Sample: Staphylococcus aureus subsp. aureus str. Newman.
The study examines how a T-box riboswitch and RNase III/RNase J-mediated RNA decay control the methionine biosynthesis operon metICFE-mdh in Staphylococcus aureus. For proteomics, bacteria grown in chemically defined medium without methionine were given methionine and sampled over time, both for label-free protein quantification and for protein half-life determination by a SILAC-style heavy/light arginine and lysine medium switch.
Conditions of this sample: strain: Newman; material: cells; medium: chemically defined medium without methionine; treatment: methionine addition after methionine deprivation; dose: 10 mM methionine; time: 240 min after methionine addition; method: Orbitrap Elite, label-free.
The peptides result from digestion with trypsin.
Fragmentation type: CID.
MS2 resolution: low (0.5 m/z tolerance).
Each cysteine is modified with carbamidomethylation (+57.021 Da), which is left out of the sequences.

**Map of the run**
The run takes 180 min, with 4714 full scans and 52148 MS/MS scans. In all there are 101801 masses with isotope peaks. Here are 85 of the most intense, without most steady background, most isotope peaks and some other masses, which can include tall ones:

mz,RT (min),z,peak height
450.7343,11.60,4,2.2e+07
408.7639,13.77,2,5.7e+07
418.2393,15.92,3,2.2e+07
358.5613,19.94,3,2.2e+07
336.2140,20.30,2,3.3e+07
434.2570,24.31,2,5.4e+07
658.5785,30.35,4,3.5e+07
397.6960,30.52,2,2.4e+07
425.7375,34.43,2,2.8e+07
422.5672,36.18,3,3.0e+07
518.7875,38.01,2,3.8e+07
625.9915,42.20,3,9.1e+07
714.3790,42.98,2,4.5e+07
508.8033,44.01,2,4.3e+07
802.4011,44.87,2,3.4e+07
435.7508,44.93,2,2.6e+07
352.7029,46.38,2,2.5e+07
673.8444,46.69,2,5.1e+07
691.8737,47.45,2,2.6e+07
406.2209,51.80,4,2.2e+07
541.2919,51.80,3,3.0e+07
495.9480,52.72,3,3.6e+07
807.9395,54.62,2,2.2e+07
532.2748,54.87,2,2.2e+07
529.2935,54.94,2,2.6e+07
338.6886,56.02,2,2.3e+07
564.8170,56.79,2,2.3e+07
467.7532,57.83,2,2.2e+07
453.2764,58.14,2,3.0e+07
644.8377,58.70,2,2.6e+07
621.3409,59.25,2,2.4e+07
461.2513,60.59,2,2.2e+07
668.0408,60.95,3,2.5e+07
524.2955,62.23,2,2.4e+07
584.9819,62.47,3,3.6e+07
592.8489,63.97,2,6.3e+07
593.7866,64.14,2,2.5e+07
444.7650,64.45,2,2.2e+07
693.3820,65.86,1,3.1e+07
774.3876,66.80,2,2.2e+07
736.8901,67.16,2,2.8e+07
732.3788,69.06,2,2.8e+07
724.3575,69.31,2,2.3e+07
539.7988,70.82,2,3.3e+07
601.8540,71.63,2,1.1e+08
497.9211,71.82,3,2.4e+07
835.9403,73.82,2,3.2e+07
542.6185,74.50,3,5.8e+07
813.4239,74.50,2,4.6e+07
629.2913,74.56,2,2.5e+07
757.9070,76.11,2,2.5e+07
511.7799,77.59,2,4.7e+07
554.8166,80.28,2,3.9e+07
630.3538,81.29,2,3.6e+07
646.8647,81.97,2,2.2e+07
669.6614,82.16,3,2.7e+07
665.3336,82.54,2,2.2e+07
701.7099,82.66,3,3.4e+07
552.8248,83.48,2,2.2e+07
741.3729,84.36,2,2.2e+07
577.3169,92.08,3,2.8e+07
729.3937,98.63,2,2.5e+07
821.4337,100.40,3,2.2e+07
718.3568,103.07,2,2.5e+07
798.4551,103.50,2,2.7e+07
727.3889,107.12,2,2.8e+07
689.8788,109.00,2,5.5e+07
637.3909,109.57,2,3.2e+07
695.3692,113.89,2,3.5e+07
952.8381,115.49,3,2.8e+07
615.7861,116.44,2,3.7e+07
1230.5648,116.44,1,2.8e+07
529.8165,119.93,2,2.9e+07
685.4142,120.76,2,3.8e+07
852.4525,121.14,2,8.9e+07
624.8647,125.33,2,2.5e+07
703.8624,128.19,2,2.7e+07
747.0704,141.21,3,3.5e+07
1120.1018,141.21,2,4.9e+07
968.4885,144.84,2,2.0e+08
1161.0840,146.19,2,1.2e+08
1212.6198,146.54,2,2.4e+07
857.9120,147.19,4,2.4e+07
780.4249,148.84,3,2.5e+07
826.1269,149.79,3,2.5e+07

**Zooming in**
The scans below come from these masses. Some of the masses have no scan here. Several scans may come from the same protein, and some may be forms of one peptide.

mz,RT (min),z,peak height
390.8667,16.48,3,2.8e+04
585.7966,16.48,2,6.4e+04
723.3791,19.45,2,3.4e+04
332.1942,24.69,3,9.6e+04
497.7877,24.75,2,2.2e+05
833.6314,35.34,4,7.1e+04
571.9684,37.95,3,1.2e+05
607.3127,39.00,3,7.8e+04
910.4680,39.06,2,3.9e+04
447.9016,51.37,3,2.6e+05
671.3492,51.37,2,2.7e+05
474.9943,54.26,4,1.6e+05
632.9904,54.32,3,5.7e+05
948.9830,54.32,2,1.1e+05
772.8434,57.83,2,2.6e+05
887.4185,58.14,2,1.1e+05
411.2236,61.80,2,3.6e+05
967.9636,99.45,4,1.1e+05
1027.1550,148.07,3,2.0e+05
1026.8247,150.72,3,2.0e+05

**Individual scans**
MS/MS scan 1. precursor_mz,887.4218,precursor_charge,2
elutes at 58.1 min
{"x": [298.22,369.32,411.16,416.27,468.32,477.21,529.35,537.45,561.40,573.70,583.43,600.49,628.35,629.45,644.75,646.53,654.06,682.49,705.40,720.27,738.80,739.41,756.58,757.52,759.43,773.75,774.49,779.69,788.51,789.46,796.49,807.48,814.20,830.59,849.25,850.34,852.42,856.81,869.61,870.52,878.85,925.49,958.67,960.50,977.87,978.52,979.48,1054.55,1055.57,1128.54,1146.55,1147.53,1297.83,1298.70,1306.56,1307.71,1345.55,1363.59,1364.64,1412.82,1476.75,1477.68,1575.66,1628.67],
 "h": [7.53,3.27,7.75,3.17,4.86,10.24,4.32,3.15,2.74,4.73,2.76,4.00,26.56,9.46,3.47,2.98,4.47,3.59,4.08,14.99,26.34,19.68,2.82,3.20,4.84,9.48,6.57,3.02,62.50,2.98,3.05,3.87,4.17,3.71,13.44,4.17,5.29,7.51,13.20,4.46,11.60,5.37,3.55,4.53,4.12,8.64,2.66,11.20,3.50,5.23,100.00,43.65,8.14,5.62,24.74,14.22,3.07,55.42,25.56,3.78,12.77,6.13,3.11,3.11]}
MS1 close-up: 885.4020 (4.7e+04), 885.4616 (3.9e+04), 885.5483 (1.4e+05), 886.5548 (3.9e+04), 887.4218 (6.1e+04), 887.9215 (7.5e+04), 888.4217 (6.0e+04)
Best hit: VVVLGCPAEEGGEN[Deamidated]GSAK
Conf.: 95%
Source protein: Peptidase M20 domain-containing protein 2 (NWMN_2037, A0A0H3KI11)
Annotation: {"b3": 298.22, "b5": 468.32, "y5": 477.21, "y12^2+": 573.70, "a6": 600.49, "b6": 628.35, "b6 M+1": 629.45, "y14^2+": 682.49, "y8": 720.27, "y15^2+": 738.80, "y16^2+": 788.51, "b8": 796.49, "y9": 849.25, "y9 M+1": 850.34, "b9": 925.49, "y10-H2O": 960.50, "y10": 978.52, "y10 M+1": 979.48, "b10": 1054.55, "b10 M+1": 1055.57, "y12-H2O": 1128.54, "y12": 1146.55, "y12 M+1": 1147.53, "b13": 1297.83, "b13 M+1": 1298.70, "y13": 1306.56, "y13 M+1": 1307.71, "y14-H2O": 1345.55, "y14": 1363.59, "y14 M+1": 1364.64, "y15": 1476.75, "y15 M+1": 1477.68, "y16": 1575.66}

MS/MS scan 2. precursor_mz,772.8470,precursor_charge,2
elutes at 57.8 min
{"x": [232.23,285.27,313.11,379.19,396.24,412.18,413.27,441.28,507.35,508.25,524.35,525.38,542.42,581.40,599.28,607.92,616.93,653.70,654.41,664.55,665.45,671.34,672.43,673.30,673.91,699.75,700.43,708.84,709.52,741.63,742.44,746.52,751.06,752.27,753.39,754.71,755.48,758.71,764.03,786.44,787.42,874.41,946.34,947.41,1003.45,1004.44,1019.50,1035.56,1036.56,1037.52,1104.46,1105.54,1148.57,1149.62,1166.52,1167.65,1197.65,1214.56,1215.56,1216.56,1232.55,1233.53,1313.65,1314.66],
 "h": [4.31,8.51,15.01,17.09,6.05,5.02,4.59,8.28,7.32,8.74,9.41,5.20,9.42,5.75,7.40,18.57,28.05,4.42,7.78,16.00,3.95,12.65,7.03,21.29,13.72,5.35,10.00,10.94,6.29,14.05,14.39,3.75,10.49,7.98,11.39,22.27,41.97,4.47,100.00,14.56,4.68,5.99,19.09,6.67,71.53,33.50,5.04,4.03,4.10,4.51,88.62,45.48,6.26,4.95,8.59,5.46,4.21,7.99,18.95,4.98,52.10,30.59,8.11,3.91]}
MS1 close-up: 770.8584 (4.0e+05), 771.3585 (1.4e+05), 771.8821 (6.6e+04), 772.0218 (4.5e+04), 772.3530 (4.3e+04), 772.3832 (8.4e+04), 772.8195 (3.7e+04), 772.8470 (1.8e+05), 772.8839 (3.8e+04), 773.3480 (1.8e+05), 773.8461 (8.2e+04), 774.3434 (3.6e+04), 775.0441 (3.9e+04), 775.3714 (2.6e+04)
Best hit: GAAIQTGCDYEFGR
Conf.: 99%
Source protein: Peptidase M20 domain-containing protein 2 (NWMN_2037, A0A0H3KI11)
Annotation: {"y2": 232.23, "a4": 285.27, "b4": 313.11, "y3": 379.19, "b5": 441.28, "y4": 508.25, "b6-H2O": 524.35, "b6": 542.42, "b7-H2O": 581.40, "b7": 599.28, "y10-H2O^2+": 607.92, "y10^2+": 616.93, "y5-NH3": 654.41, "y11-H2O^2+": 664.55, "y5": 671.34, "y5 M+1": 672.43, "y11^2+": 673.30, "y12^2+": 708.84, "parent-H2O^2+": 764.03, "y6": 786.44, "y6 M+1": 787.42, "b9": 874.41, "y7": 946.34, "y7 M+1": 947.41, "y8": 1003.45, "y8 M+1": 1004.44, "b10-H2O": 1019.50, "b10": 1037.52, "y9": 1104.46, "y9 M+1": 1105.54, "b11-H2O": 1148.57, "b11": 1166.52, "b11 M+1": 1167.65, "y10-H2O": 1214.56, "y10-NH3": 1215.56, "y10-NH3 M+1": 1216.56, "y10": 1232.55, "y10 M+1": 1233.53, "b12": 1313.65, "b12 M+1": 1314.66}

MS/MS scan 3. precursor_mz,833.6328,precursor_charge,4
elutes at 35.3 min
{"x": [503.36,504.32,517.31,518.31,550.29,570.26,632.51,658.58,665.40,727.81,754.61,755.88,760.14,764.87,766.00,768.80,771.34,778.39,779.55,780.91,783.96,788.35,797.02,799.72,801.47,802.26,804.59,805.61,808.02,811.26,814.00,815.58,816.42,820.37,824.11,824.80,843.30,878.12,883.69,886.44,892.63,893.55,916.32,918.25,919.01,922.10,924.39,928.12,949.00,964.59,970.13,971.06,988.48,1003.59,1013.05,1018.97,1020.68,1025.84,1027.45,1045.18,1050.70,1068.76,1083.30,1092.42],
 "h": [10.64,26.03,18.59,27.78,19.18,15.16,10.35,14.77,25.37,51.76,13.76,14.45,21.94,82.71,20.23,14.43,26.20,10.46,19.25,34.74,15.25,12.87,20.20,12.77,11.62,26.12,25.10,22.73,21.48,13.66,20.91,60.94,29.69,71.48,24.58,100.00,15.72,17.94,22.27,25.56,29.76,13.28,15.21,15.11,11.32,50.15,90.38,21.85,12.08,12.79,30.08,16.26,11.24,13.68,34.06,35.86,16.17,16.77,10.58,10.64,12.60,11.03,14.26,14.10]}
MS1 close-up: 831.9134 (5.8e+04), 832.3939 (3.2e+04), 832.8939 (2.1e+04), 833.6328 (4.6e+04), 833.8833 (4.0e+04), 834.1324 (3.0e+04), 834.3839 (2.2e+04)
Best hit: EFFHNEDREENLNQHQDKQNIDNTTSK picked at isotope +1
Conf.: 75%
Competing matches: EFFHNEDREENLN[Deamidated]QHQDKQNIDNTTSK (prob. 15%)
A deamidated peptide is hard to tell from a heavier isotope of the unmodified one.
Source protein: Serine protease HtrA-like (SAV1023, Q99V70)
Annotation for the leading candidate: {"y5": 550.29, "y6": 665.40, "y13^2+": 764.87, "y7": 778.39, "b12^2+": 780.91, "b6": 804.59, "y8": 892.63, "y8 M+1": 893.55, "y23^3+": 924.39, "y24^3+": 970.13, "y25^3+": 1018.97, "y9": 1020.68, "b17^2+": 1092.42}

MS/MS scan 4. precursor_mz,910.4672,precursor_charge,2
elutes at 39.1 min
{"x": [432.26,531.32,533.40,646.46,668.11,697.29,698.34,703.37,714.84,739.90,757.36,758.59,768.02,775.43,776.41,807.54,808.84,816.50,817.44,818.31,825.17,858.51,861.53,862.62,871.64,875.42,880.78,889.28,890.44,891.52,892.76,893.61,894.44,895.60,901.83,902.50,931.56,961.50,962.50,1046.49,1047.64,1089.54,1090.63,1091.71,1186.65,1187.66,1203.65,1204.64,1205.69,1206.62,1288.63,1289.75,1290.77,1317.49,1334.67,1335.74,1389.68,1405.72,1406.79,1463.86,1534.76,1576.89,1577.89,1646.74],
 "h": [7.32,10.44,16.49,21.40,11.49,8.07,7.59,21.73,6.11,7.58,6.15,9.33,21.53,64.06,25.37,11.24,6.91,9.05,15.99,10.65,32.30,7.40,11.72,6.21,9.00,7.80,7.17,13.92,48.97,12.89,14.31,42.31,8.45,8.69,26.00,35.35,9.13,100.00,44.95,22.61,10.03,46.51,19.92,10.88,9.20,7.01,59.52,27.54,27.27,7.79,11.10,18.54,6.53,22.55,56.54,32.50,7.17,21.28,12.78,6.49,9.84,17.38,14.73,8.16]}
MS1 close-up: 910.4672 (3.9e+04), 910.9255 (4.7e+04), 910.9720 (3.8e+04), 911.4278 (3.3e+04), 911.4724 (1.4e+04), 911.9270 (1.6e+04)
Best hit: SVVTVENETSKDSSLPK
Conf.: 99%
Source protein: Serine protease HtrA-like (SAV1023, Q99V70)
Annotation: {"y5": 531.32, "y6": 646.46, "y12^2+": 668.11, "y7-NH3": 757.36, "y14^2+": 768.02, "y15^2+": 817.44, "b8": 858.51, "y8": 861.53, "y8 M+1": 862.62, "parent-H2O^2+": 901.83, "a9": 931.56, "b10": 1046.49, "b10 M+1": 1047.64, "y11": 1205.69, "y11 M+1": 1206.62, "b12": 1289.75, "b12 M+1": 1290.77, "y12": 1334.67, "y12 M+1": 1335.74, "b14": 1463.86, "y14": 1534.76, "b15": 1576.89, "b15 M+1": 1577.89}

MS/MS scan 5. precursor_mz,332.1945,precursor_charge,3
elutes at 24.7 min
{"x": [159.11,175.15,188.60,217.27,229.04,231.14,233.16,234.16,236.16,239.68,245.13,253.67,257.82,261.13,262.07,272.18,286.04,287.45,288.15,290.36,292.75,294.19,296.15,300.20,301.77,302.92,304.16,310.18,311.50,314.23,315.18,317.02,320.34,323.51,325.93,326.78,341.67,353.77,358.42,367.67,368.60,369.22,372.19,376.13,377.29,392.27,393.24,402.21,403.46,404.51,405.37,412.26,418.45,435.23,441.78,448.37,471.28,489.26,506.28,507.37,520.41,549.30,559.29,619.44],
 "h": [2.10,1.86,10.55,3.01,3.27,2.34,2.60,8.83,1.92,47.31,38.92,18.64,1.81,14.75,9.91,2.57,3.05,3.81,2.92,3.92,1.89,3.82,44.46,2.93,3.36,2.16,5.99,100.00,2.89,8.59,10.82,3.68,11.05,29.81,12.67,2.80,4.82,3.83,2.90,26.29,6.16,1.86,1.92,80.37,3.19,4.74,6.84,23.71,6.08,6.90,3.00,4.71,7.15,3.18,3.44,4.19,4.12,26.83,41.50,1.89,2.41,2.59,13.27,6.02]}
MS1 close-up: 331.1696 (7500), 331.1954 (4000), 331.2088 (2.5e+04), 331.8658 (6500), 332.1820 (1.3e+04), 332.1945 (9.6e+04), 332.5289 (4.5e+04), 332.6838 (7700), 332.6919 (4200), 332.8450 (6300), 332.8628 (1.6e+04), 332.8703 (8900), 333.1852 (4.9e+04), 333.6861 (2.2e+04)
Best hit: VHGVILDGGK
Conf.: 99%
Source protein: Peptidase M20 domain-containing protein 2 (NWMN_2037, A0A0H3KI11)
Annotation: {"y4^2+": 188.60, "y5^2+": 245.13, "b5^2+": 253.67, "y3": 261.13, "b3": 294.19, "b6^2+": 310.18, "b7^2+": 367.67, "y4": 376.13, "y4 M+1": 377.29, "b4": 393.24, "y5": 489.26, "b5": 506.28, "b5 M+1": 507.37, "b6": 619.44}

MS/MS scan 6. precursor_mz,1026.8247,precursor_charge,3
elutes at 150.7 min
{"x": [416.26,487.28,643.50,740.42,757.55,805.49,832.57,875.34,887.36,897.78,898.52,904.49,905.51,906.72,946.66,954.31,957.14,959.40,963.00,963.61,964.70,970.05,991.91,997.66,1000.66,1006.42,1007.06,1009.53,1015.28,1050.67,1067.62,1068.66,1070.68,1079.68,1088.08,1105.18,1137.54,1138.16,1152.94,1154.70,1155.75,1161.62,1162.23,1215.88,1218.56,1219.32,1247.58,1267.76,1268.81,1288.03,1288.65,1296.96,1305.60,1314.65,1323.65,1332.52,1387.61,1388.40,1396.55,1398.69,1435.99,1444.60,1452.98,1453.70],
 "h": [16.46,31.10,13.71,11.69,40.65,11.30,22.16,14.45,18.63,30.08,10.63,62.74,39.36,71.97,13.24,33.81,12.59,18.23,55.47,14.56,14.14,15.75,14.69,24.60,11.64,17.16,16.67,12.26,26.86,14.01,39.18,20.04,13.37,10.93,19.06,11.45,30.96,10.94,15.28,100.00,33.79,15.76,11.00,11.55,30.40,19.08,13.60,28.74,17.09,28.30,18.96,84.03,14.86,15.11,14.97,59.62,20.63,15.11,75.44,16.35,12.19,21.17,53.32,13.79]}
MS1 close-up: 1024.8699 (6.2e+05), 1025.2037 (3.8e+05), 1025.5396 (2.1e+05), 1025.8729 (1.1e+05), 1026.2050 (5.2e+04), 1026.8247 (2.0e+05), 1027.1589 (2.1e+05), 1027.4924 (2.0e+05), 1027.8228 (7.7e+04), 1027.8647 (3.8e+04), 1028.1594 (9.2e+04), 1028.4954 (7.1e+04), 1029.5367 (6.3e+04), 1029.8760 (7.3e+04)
Best hit: SAHASENADEALNALDAMISYFNGVAQLR
Conf.: 90%
Source protein: Peptidase M20 domain-containing protein 2 (NWMN_2037, A0A0H3KI11)
Annotation: {"y3": 416.26, "y4": 487.28, "y6": 643.50, "y7-NH3 or a8": 740.42, "y7": 757.55, "b16^2+": 805.49, "y8": 904.49, "y8 M+1": 905.51, "b18^2+": 906.72, "b19^2+": 963.00, "b20-H2O^2+": 997.66, "b20^2+": 1006.42, "y9-NH3": 1050.67, "y9": 1067.62, "y9 M+1": 1068.66, "b21^2+": 1088.08, "y10": 1154.70, "y10 M+1": 1155.75, "b22^2+": 1161.62, "b23^2+": 1218.56, "y11": 1267.76, "y11 M+1": 1268.81, "b25^2+": 1296.96, "b26^2+": 1332.52, "b27^2+": 1396.55, "y12": 1398.69, "b28^2+": 1452.98}

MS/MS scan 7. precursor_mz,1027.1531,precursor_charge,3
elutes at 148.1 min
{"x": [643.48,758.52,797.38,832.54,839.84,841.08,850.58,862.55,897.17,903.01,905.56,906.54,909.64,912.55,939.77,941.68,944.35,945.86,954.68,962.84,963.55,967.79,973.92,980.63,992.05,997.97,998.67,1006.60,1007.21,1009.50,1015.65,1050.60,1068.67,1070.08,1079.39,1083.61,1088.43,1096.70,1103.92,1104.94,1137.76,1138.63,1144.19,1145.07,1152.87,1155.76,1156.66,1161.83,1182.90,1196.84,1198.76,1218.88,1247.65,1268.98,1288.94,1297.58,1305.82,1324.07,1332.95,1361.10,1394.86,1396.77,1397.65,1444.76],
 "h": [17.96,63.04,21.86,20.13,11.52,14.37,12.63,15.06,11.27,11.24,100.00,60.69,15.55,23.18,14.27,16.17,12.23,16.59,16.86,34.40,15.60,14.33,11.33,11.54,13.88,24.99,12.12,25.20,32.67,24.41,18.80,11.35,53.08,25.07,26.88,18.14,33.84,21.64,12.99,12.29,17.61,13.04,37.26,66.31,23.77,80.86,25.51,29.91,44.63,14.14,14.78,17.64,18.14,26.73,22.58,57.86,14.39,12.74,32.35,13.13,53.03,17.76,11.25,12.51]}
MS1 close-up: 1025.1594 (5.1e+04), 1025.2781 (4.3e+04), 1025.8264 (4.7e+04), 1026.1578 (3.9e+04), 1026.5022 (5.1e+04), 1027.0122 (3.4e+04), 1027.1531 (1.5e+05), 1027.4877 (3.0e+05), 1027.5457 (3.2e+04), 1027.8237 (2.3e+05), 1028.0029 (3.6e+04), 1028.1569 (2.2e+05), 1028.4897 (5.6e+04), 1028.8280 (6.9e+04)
Against scan 6, the neutral mass is about 0.99 Da heavier. The peaks in common include scan 6's b19^2+, b20^2+, b21^2+, b22^2+, b26^2+, b27^2+ and y6.
Best hit: SAHASENADEALNALDAMISYFN[Deamidated]GVAQLR
Conf.: 90%
Source protein: Peptidase M20 domain-containing protein 2 (NWMN_2037, A0A0H3KI11)
Annotation: {"y6": 643.48, "y7": 758.52, "b17^2+ or y15-H2O^2+": 841.08, "y8": 905.56, "b19^2+": 962.84, "b20^2+": 1006.60, "y9-H2O": 1050.60, "y9": 1068.67, "b11": 1083.61, "b21^2+": 1088.43, "y10": 1155.76, "b22^2+": 1161.83, "b24^2+": 1247.65, "b26^2+": 1332.95, "b27^2+": 1396.77}

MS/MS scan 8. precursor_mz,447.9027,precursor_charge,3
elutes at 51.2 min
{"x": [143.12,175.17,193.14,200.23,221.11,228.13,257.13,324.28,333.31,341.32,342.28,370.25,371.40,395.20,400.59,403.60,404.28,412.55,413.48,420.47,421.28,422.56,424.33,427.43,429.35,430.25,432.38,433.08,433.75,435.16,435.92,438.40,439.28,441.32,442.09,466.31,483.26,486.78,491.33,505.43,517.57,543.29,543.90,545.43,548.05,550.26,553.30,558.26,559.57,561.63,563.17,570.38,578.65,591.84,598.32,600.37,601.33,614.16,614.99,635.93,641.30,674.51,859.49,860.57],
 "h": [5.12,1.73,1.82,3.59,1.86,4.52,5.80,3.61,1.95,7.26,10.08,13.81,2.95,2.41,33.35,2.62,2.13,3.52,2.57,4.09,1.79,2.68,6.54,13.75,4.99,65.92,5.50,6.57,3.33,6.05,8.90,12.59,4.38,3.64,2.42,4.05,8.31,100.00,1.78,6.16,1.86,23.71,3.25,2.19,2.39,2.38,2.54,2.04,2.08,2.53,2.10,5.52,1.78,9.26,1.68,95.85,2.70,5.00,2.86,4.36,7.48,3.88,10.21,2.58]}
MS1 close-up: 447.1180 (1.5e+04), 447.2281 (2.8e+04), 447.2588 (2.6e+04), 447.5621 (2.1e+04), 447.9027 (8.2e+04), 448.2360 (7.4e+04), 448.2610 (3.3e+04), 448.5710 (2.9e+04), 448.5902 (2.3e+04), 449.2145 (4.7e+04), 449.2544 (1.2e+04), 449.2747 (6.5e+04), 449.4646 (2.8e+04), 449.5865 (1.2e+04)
Best hit: AANIIPDYTHAR
Conf.: 99%
Source protein: Peptidase M20 domain-containing protein 2 (NWMN_2037, A0A0H3KI11)
Annotation: {"b2": 143.12, "y1": 175.17, "y2-H2O": 228.13, "b3": 257.13, "a4": 342.28, "b4": 370.25, "b4 M+1": 371.40, "y10^3+": 400.59, "b5": 483.26, "y8^2+": 486.78, "y9^2+": 543.29, "y10^2+": 600.37, "y11^2+": 635.93, "y7": 859.49, "y7 M+1": 860.57}

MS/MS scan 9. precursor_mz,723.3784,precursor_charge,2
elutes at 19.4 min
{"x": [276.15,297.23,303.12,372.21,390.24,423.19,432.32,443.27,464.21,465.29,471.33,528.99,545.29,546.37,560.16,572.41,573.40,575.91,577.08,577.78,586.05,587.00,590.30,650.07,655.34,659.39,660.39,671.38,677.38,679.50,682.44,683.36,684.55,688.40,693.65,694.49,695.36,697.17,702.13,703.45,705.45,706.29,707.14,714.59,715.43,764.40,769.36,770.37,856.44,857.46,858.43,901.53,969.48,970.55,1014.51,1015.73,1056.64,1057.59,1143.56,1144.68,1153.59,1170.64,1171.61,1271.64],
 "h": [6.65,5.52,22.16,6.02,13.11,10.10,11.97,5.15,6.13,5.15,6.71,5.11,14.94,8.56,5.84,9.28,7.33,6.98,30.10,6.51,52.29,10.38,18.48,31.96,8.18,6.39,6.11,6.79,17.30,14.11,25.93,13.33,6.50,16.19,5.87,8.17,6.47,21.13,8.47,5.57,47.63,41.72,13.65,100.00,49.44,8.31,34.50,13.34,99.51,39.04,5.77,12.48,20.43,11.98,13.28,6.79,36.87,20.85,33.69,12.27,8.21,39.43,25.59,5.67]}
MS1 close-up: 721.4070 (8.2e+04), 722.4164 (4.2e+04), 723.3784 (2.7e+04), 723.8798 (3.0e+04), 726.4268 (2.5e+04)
Best hit: FKNSLSSHLEQR
Conf.: 99%
Source protein: Serine protease HtrA-like (SAV1023, Q99V70)
Annotation: {"b2": 276.15, "y2": 303.12, "b3-H2O": 372.21, "b3": 390.24, "y3": 432.32, "y9^2+": 528.99, "y4": 545.29, "b10^2+ or b5-H2O": 572.41, "y10^2+": 586.05, "b5": 590.30, "y11^2+": 650.07, "b6-H2O": 659.39, "b6": 677.38, "y5": 682.44, "y5 M+1": 683.36, "parent-H2O^2+": 714.59, "b7": 764.40, "y6": 769.36, "y6 M+1": 770.37, "y7": 856.44, "y7 M+1": 857.46, "b8": 901.53, "y8": 969.48, "y8 M+1": 970.55, "b9": 1014.51, "y9": 1056.64, "y9 M+1": 1057.59, "b10": 1143.56, "b10 M+1": 1144.68, "y10-NH3": 1153.59, "y10": 1170.64, "y10 M+1": 1171.61, "b11": 1271.64}

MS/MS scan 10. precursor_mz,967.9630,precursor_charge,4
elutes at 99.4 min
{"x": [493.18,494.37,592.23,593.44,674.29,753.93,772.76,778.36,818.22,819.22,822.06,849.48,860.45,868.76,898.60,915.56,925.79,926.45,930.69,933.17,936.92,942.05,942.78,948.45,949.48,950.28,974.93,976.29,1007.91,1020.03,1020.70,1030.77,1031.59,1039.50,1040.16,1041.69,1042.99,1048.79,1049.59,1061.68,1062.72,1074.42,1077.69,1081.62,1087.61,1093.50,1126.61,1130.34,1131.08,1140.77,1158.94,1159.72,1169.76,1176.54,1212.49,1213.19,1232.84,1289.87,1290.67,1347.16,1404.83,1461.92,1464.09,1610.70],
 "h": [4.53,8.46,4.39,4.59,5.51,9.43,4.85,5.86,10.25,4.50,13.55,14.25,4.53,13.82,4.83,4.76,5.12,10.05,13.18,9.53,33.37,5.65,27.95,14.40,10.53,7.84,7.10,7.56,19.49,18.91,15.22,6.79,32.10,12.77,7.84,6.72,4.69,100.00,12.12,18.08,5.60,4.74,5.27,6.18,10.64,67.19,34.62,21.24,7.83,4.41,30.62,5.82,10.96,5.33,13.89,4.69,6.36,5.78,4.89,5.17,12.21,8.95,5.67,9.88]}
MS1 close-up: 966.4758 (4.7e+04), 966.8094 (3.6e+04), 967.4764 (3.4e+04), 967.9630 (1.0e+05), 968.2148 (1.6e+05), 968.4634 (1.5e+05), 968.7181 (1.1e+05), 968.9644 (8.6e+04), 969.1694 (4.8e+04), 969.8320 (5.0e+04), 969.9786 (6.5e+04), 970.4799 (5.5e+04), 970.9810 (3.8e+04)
Best hit: YAEEVGEAVIDDDFGYGSTDTGNVSHVVPTIHPHIK
Conf.: 99%
Source protein: Peptidase M20 domain-containing protein 2 (NWMN_2037, A0A0H3KI11)
Annotation: {"b4": 493.18, "y4": 494.37, "b5": 592.23, "y21^3+": 753.93, "b7": 778.36, "y15^2+": 818.22, "y23^3+": 822.06, "b8": 849.48, "y24^3+": 860.45, "y16^2+": 868.76, "y17^2+": 926.45, "y26^3+": 936.92, "y8": 942.78, "b9": 948.45, "b9 M+1": 949.48, "y28^3+": 1007.91, "y19^2+": 1020.03, "y29^3+": 1031.59, "y9": 1041.69, "y20^2+": 1048.79, "b10": 1061.68, "b10 M+1": 1062.72, "y30^3+": 1074.42, "y31^3+": 1093.50, "y32^3+": 1126.61, "y21^2+": 1130.34, "y10": 1140.77, "y22^2+": 1158.94, "b11": 1176.54, "y34^3+": 1212.49, "y24^2+": 1289.87, "y26^2+": 1404.83, "b15": 1610.70}

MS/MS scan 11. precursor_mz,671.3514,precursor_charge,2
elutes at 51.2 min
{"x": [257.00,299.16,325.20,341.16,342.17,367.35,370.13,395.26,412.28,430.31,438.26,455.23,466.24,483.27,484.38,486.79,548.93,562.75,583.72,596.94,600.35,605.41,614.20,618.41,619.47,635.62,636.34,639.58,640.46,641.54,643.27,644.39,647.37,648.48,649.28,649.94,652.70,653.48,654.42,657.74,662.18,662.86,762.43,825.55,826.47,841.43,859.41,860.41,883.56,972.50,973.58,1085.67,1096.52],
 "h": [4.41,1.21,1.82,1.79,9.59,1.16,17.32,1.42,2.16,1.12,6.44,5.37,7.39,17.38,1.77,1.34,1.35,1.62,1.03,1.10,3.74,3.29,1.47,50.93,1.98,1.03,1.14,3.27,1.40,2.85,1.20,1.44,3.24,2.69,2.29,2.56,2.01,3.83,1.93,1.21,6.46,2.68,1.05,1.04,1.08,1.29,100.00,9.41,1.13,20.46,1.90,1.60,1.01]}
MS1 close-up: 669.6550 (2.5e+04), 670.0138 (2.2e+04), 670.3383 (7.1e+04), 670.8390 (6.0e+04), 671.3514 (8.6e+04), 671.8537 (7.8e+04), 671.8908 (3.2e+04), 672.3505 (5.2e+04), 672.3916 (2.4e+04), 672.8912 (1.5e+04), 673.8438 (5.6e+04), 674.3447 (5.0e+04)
Same neutral mass as scan 8, in a different charge state and at about the same time. The peaks in common include scan 8's b3, b4, b5, y7 and y10^2+.
Best hit: AANIIPDYTHAR
Conf.: 99%
Source protein: Peptidase M20 domain-containing protein 2 (NWMN_2037, A0A0H3KI11)
Annotation: {"b3": 257.00, "a4": 342.17, "b4": 370.13, "a5": 455.23, "b5": 483.27, "y10^2+": 600.35, "y5": 647.37, "y7": 859.41, "y7 M+1": 860.41, "y8": 972.50, "y8 M+1": 973.58}

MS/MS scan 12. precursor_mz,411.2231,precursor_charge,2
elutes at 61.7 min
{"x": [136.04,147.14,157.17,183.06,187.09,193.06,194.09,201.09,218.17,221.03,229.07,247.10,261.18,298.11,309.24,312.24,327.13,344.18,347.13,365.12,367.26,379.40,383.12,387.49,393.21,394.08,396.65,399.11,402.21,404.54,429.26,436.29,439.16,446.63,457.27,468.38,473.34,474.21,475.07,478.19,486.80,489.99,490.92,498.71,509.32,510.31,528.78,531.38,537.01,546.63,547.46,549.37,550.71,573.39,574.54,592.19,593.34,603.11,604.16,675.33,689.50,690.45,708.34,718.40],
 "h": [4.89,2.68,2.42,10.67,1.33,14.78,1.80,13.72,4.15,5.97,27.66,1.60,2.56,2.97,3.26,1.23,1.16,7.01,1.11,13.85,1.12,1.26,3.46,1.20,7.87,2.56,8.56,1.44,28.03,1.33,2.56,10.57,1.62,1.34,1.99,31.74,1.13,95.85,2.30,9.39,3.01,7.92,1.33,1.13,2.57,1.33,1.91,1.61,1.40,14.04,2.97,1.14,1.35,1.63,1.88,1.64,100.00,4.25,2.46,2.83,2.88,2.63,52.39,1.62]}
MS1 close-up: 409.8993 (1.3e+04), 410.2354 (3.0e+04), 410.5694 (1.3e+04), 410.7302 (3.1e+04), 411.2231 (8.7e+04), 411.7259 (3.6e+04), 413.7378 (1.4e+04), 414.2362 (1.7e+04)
Best hit: LDDLFAK
Conf.: 99%
Source protein: Peptidase M20 domain-containing protein 2 (NWMN_2037, A0A0H3KI11)
Annotation: {"y1": 147.14, "a2 or y2-NH3": 201.09, "y2": 218.17, "b2": 229.07, "b3": 344.18, "y3": 365.12, "parent-H2O^2+": 402.21, "a4": 429.26, "y4": 478.19, "y5": 593.34, "b6": 675.33, "y6": 708.34}

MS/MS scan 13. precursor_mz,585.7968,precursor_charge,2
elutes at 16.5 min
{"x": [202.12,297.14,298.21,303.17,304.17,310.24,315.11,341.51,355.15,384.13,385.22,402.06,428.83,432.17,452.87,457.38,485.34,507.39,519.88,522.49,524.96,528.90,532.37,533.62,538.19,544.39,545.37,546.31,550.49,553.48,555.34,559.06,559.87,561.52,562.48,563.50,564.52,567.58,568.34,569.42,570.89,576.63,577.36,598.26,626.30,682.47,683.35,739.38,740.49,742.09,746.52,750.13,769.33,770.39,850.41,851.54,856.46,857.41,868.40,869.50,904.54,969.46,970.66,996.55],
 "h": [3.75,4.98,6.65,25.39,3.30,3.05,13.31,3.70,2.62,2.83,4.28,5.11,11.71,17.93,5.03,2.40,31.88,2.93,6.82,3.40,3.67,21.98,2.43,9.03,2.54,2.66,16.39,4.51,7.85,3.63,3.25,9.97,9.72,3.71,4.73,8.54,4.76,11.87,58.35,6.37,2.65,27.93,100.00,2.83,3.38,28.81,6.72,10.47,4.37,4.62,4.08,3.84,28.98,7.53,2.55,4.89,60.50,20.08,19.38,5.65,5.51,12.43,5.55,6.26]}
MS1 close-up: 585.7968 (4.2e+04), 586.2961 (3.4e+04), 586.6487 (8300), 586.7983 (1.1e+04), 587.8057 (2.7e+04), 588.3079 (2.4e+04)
Against scan 9, the neutral mass is about 275.16 Da lighter. Shared peaks include scan 9's y2, y3, y4, y5, y6, y7, y8 and y9^2+. Shifted by that mass: scan 9's b5 to 315.11 (b3 here), b8 to 626.30 (b6 here), b9 to 739.38 (b7 here), b10 to 868.40 (b8 here), b11 to 996.55 (b9 here).
Best hit: NSLSSHLEQR
Conf.: 99%
Source protein: Serine protease HtrA-like (SAV1023, Q99V70)
Annotation: {"b2": 202.12, "b3-H2O": 297.14, "b3-NH3": 298.21, "y2": 303.17, "b3": 315.11, "b4-H2O": 384.13, "y7^2+": 428.83, "y3": 432.17, "y8^2+": 485.34, "y9^2+": 528.90, "y4": 545.37, "y4 M+1": 546.31, "parent-H2O^2+": 576.63, "a6": 598.26, "b6": 626.30, "y5": 682.47, "y5 M+1": 683.35, "b7": 739.38, "b7 M+1": 740.49, "y6": 769.33, "y6 M+1": 770.39, "b8-H2O": 850.41, "y7": 856.46, "y7 M+1": 857.41, "b8": 868.40, "b8 M+1": 869.50, "y8": 969.46, "y8 M+1": 970.66, "b9": 996.55}

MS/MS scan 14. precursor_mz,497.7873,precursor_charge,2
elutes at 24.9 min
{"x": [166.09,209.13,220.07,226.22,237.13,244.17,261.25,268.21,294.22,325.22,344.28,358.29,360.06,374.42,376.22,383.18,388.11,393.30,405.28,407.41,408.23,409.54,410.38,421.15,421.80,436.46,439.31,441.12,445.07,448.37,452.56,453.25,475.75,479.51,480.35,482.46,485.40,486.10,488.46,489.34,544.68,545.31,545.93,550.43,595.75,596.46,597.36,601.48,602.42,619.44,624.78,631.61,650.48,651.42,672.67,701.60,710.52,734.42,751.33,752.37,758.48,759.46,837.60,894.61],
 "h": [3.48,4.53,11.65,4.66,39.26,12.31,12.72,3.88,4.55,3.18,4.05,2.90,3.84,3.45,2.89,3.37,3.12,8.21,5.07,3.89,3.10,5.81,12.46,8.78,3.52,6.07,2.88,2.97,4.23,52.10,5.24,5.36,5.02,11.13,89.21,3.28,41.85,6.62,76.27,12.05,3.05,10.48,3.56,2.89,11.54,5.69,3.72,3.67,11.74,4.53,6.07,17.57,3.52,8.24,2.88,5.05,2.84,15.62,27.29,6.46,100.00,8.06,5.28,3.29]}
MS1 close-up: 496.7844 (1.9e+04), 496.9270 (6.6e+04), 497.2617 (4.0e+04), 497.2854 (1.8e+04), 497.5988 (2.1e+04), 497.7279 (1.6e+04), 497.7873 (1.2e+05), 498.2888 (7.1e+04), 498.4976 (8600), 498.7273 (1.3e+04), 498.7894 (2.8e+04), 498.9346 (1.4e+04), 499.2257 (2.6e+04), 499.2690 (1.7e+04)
Same neutral mass as scan 5, in a different charge state and at about the same time. Recurring here: scan 5's b3, b4, b6, y3 and y4.
Best hit: VHGVILDGGK
Conf.: 99%
Source protein: Peptidase M20 domain-containing protein 2 (NWMN_2037, A0A0H3KI11)
Annotation: {"a2": 209.13, "b2": 237.13, "y3-NH3": 244.17, "y3": 261.25, "b3": 294.22, "y4-H2O": 358.29, "y4": 376.22, "b4": 393.30, "y9^2+": 448.37, "b6-H2O": 601.48, "y6": 602.42, "b6": 619.44, "b7": 734.42, "y8": 758.48, "y8 M+1": 759.46}

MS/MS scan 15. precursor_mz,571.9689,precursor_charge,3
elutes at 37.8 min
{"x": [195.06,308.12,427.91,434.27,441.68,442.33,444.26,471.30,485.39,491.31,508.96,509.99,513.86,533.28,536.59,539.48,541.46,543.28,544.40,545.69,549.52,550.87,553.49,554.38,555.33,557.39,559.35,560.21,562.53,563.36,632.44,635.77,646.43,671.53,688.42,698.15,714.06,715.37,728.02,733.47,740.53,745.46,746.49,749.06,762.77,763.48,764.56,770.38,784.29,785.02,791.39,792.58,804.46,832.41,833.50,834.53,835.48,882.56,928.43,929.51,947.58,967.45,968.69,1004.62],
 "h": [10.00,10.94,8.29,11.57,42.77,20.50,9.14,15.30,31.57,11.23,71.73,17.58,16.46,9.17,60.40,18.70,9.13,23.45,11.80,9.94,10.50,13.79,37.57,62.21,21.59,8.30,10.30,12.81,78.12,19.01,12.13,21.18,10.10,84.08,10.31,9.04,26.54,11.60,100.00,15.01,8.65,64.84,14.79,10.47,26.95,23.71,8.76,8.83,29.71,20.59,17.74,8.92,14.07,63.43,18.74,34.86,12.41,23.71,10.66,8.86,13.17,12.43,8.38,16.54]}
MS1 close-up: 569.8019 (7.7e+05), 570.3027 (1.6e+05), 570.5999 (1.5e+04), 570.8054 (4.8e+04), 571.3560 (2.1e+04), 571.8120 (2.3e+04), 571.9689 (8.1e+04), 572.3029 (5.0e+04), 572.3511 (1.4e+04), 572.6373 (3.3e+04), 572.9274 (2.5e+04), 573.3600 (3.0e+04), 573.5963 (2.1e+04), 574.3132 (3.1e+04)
Best hit: FREAAASVHGDEALIK
Conf.: 99%
Source protein: Peptidase M20 domain-containing protein 2 (NWMN_2037, A0A0H3KI11)
Annotation: {"y8^2+": 441.68, "y4": 444.26, "b9^2+": 485.39, "y9^2+": 491.31, "b10^2+": 513.86, "b5-H2O": 557.39, "b11-H2O^2+": 562.53, "b12^2+": 635.77, "b6": 646.43, "b13^2+": 671.53, "y6": 688.42, "b7-H2O": 715.37, "b14^2+": 728.02, "b7": 733.47, "y7": 745.46, "y7 M+1": 746.49, "y15^2+ or b15^2+": 784.29, "b8": 832.41, "b8 M+1": 833.50, "y8": 882.56}

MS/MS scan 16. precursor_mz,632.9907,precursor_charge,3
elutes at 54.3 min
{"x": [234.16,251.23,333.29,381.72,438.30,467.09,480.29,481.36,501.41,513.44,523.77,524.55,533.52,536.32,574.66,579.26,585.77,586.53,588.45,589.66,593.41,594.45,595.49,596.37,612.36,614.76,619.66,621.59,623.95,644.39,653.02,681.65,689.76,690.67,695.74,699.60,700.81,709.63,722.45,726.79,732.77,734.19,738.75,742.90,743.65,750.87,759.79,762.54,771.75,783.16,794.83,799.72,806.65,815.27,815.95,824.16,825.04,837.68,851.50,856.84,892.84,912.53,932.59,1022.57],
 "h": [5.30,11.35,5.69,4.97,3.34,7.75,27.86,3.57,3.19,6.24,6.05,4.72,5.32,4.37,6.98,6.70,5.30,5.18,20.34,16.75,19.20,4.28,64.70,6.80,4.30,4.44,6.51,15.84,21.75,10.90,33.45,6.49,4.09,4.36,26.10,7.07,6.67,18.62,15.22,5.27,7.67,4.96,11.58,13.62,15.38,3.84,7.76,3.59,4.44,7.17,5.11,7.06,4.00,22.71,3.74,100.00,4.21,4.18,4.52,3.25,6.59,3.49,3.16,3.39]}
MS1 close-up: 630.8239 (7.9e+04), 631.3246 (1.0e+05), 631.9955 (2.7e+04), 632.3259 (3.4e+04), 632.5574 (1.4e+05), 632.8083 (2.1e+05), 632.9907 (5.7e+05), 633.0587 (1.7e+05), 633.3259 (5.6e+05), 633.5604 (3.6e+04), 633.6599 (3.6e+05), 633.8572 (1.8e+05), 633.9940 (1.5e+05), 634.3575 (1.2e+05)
Best hit: IHERPELGNEEIFASR
Conf.: 99%
Source protein: Peptidase M20 domain-containing protein 2 (NWMN_2037, A0A0H3KI11)
Annotation: {"b2": 251.23, "y3": 333.29, "y4": 480.29, "y4 M+1": 481.36, "b4": 536.32, "b10^2+": 588.45, "y5": 593.41, "y5 M+1": 594.45, "y15^3+": 595.49, "y11-H2O^2+": 623.95, "b11^2+": 653.02, "b12^2+": 709.63, "y6": 722.45, "b6": 762.54, "y14-H2O^2+ or y14-NH3^2+": 815.27, "y14^2+": 824.16, "y7": 851.50, "b8": 932.59, "y9": 1022.57}

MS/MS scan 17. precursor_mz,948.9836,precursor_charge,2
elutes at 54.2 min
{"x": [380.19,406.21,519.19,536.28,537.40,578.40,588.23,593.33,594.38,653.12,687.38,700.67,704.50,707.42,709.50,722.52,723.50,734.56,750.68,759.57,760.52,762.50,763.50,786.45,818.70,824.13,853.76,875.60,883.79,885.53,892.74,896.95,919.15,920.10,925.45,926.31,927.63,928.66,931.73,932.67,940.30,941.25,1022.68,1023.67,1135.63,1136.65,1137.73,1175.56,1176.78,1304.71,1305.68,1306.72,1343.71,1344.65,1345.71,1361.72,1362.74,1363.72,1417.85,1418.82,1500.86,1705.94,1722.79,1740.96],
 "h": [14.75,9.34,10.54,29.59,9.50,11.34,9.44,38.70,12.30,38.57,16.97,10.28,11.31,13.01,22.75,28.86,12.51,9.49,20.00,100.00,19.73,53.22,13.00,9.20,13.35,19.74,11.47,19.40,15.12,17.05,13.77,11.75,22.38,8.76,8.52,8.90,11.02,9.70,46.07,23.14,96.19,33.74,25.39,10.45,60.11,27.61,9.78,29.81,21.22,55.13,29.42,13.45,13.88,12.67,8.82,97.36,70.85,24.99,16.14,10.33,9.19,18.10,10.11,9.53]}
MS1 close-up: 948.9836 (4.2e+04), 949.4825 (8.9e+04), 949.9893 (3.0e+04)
The same neutral mass as scan 16, in a different charge state and at about the same time. The peaks in common include that scan's b4, b6, b11^2+, b12^2+, y5, y6, y9 and y14^2+.
Best hit: IHERPELGNEEIFASR
Conf.: 99%
Source protein: Peptidase M20 domain-containing protein 2 (NWMN_2037, A0A0H3KI11)
Annotation: {"b3": 380.19, "b4-NH3": 519.19, "b4": 536.28, "b4 M+1": 537.40, "y5": 593.33, "y5 M+1": 594.38, "b11^2+": 653.12, "y6-H2O": 704.50, "b12^2+": 709.50, "y6": 722.52, "y6 M+1": 723.50, "a6": 734.56, "y13^2+": 759.57, "b6": 762.50, "b6 M+1": 763.50, "b14^2+": 818.70, "y14^2+": 824.13, "b7": 875.60, "y15^2+": 892.74, "parent-H2O^2+": 940.30, "y9": 1022.68, "y9 M+1": 1023.67, "y10": 1135.63, "y10 M+1": 1136.65, "b10": 1175.56, "b11": 1304.71, "b11 M+1": 1305.68, "y12-H2O": 1343.71, "y12-H2O M+1": 1344.65, "y12": 1361.72, "y12 M+1": 1362.74, "b12": 1417.85, "b12 M+1": 1418.82, "y13-NH3": 1500.86, "b15-NH3": 1705.94, "b15": 1722.79}

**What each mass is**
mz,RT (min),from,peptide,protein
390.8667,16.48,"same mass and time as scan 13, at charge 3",NSLSSHLEQR,SAV1023
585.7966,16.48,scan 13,NSLSSHLEQR,SAV1023
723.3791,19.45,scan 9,FKNSLSSHLEQR,SAV1023
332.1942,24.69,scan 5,VHGVILDGGK,Peptidase M20 domain-containing protein 2 (A0A0H3KI11)
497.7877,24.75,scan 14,VHGVILDGGK,Peptidase M20 domain-containing protein 2 (A0A0H3KI11)
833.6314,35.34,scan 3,EFFHNEDREENLNQHQDKQNIDNTTSK picked at isotope +1 (uncertain),SAV1023
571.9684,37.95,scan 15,FREAAASVHGDEALIK,Peptidase M20 domain-containing protein 2 (A0A0H3KI11)
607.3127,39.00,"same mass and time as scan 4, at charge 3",SVVTVENETSKDSSLPK,SAV1023
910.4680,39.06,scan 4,SVVTVENETSKDSSLPK,SAV1023
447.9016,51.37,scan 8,AANIIPDYTHAR,Peptidase M20 domain-containing protein 2 (A0A0H3KI11)
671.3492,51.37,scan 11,AANIIPDYTHAR,Peptidase M20 domain-containing protein 2 (A0A0H3KI11)
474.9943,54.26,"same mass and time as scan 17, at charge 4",IHERPELGNEEIFASR,Peptidase M20 domain-containing protein 2 (A0A0H3KI11)
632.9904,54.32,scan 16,IHERPELGNEEIFASR,Peptidase M20 domain-containing protein 2 (A0A0H3KI11)
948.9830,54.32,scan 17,IHERPELGNEEIFASR,Peptidase M20 domain-containing protein 2 (A0A0H3KI11)
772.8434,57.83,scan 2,GAAIQTGCDYEFGR,Peptidase M20 domain-containing protein 2 (A0A0H3KI11)
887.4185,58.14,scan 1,VVVLGCPAEEGGEN[Deamidated]GSAK,Peptidase M20 domain-containing protein 2 (A0A0H3KI11)
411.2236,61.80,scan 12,LDDLFAK,Peptidase M20 domain-containing protein 2 (A0A0H3KI11)
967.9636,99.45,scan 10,YAEEVGEAVIDDDFGYGSTDTGNVSHVVPTIHPHIK,Peptidase M20 domain-containing protein 2 (A0A0H3KI11)
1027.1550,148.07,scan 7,SAHASENADEALNALDAMISYFN[Deamidated]GVAQLR,Peptidase M20 domain-containing protein 2 (A0A0H3KI11)
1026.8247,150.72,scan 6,SAHASENADEALNALDAMISYFNGVAQLR,Peptidase M20 domain-containing protein 2 (A0A0H3KI11)

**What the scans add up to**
- Scans 1, 2, 5, 6, 7, 8, 10, 11, 12, 14, 15, 16 and 17: 9 peptides of Peptidase M20 domain-containing protein 2 (NWMN_2037, A0A0H3KI11). These scans cover residues 25-40, 120-137, 181-209, 218-239, 263-276, 290-332 and 345-360 of its 394 residues.
- Scans 3, 4, 9 and 13: 4 peptides of Serine protease HtrA-like (SAV1023, Q99V70). These scans cover residues 20-46, 63-74 and 460-476 of its 769 residues.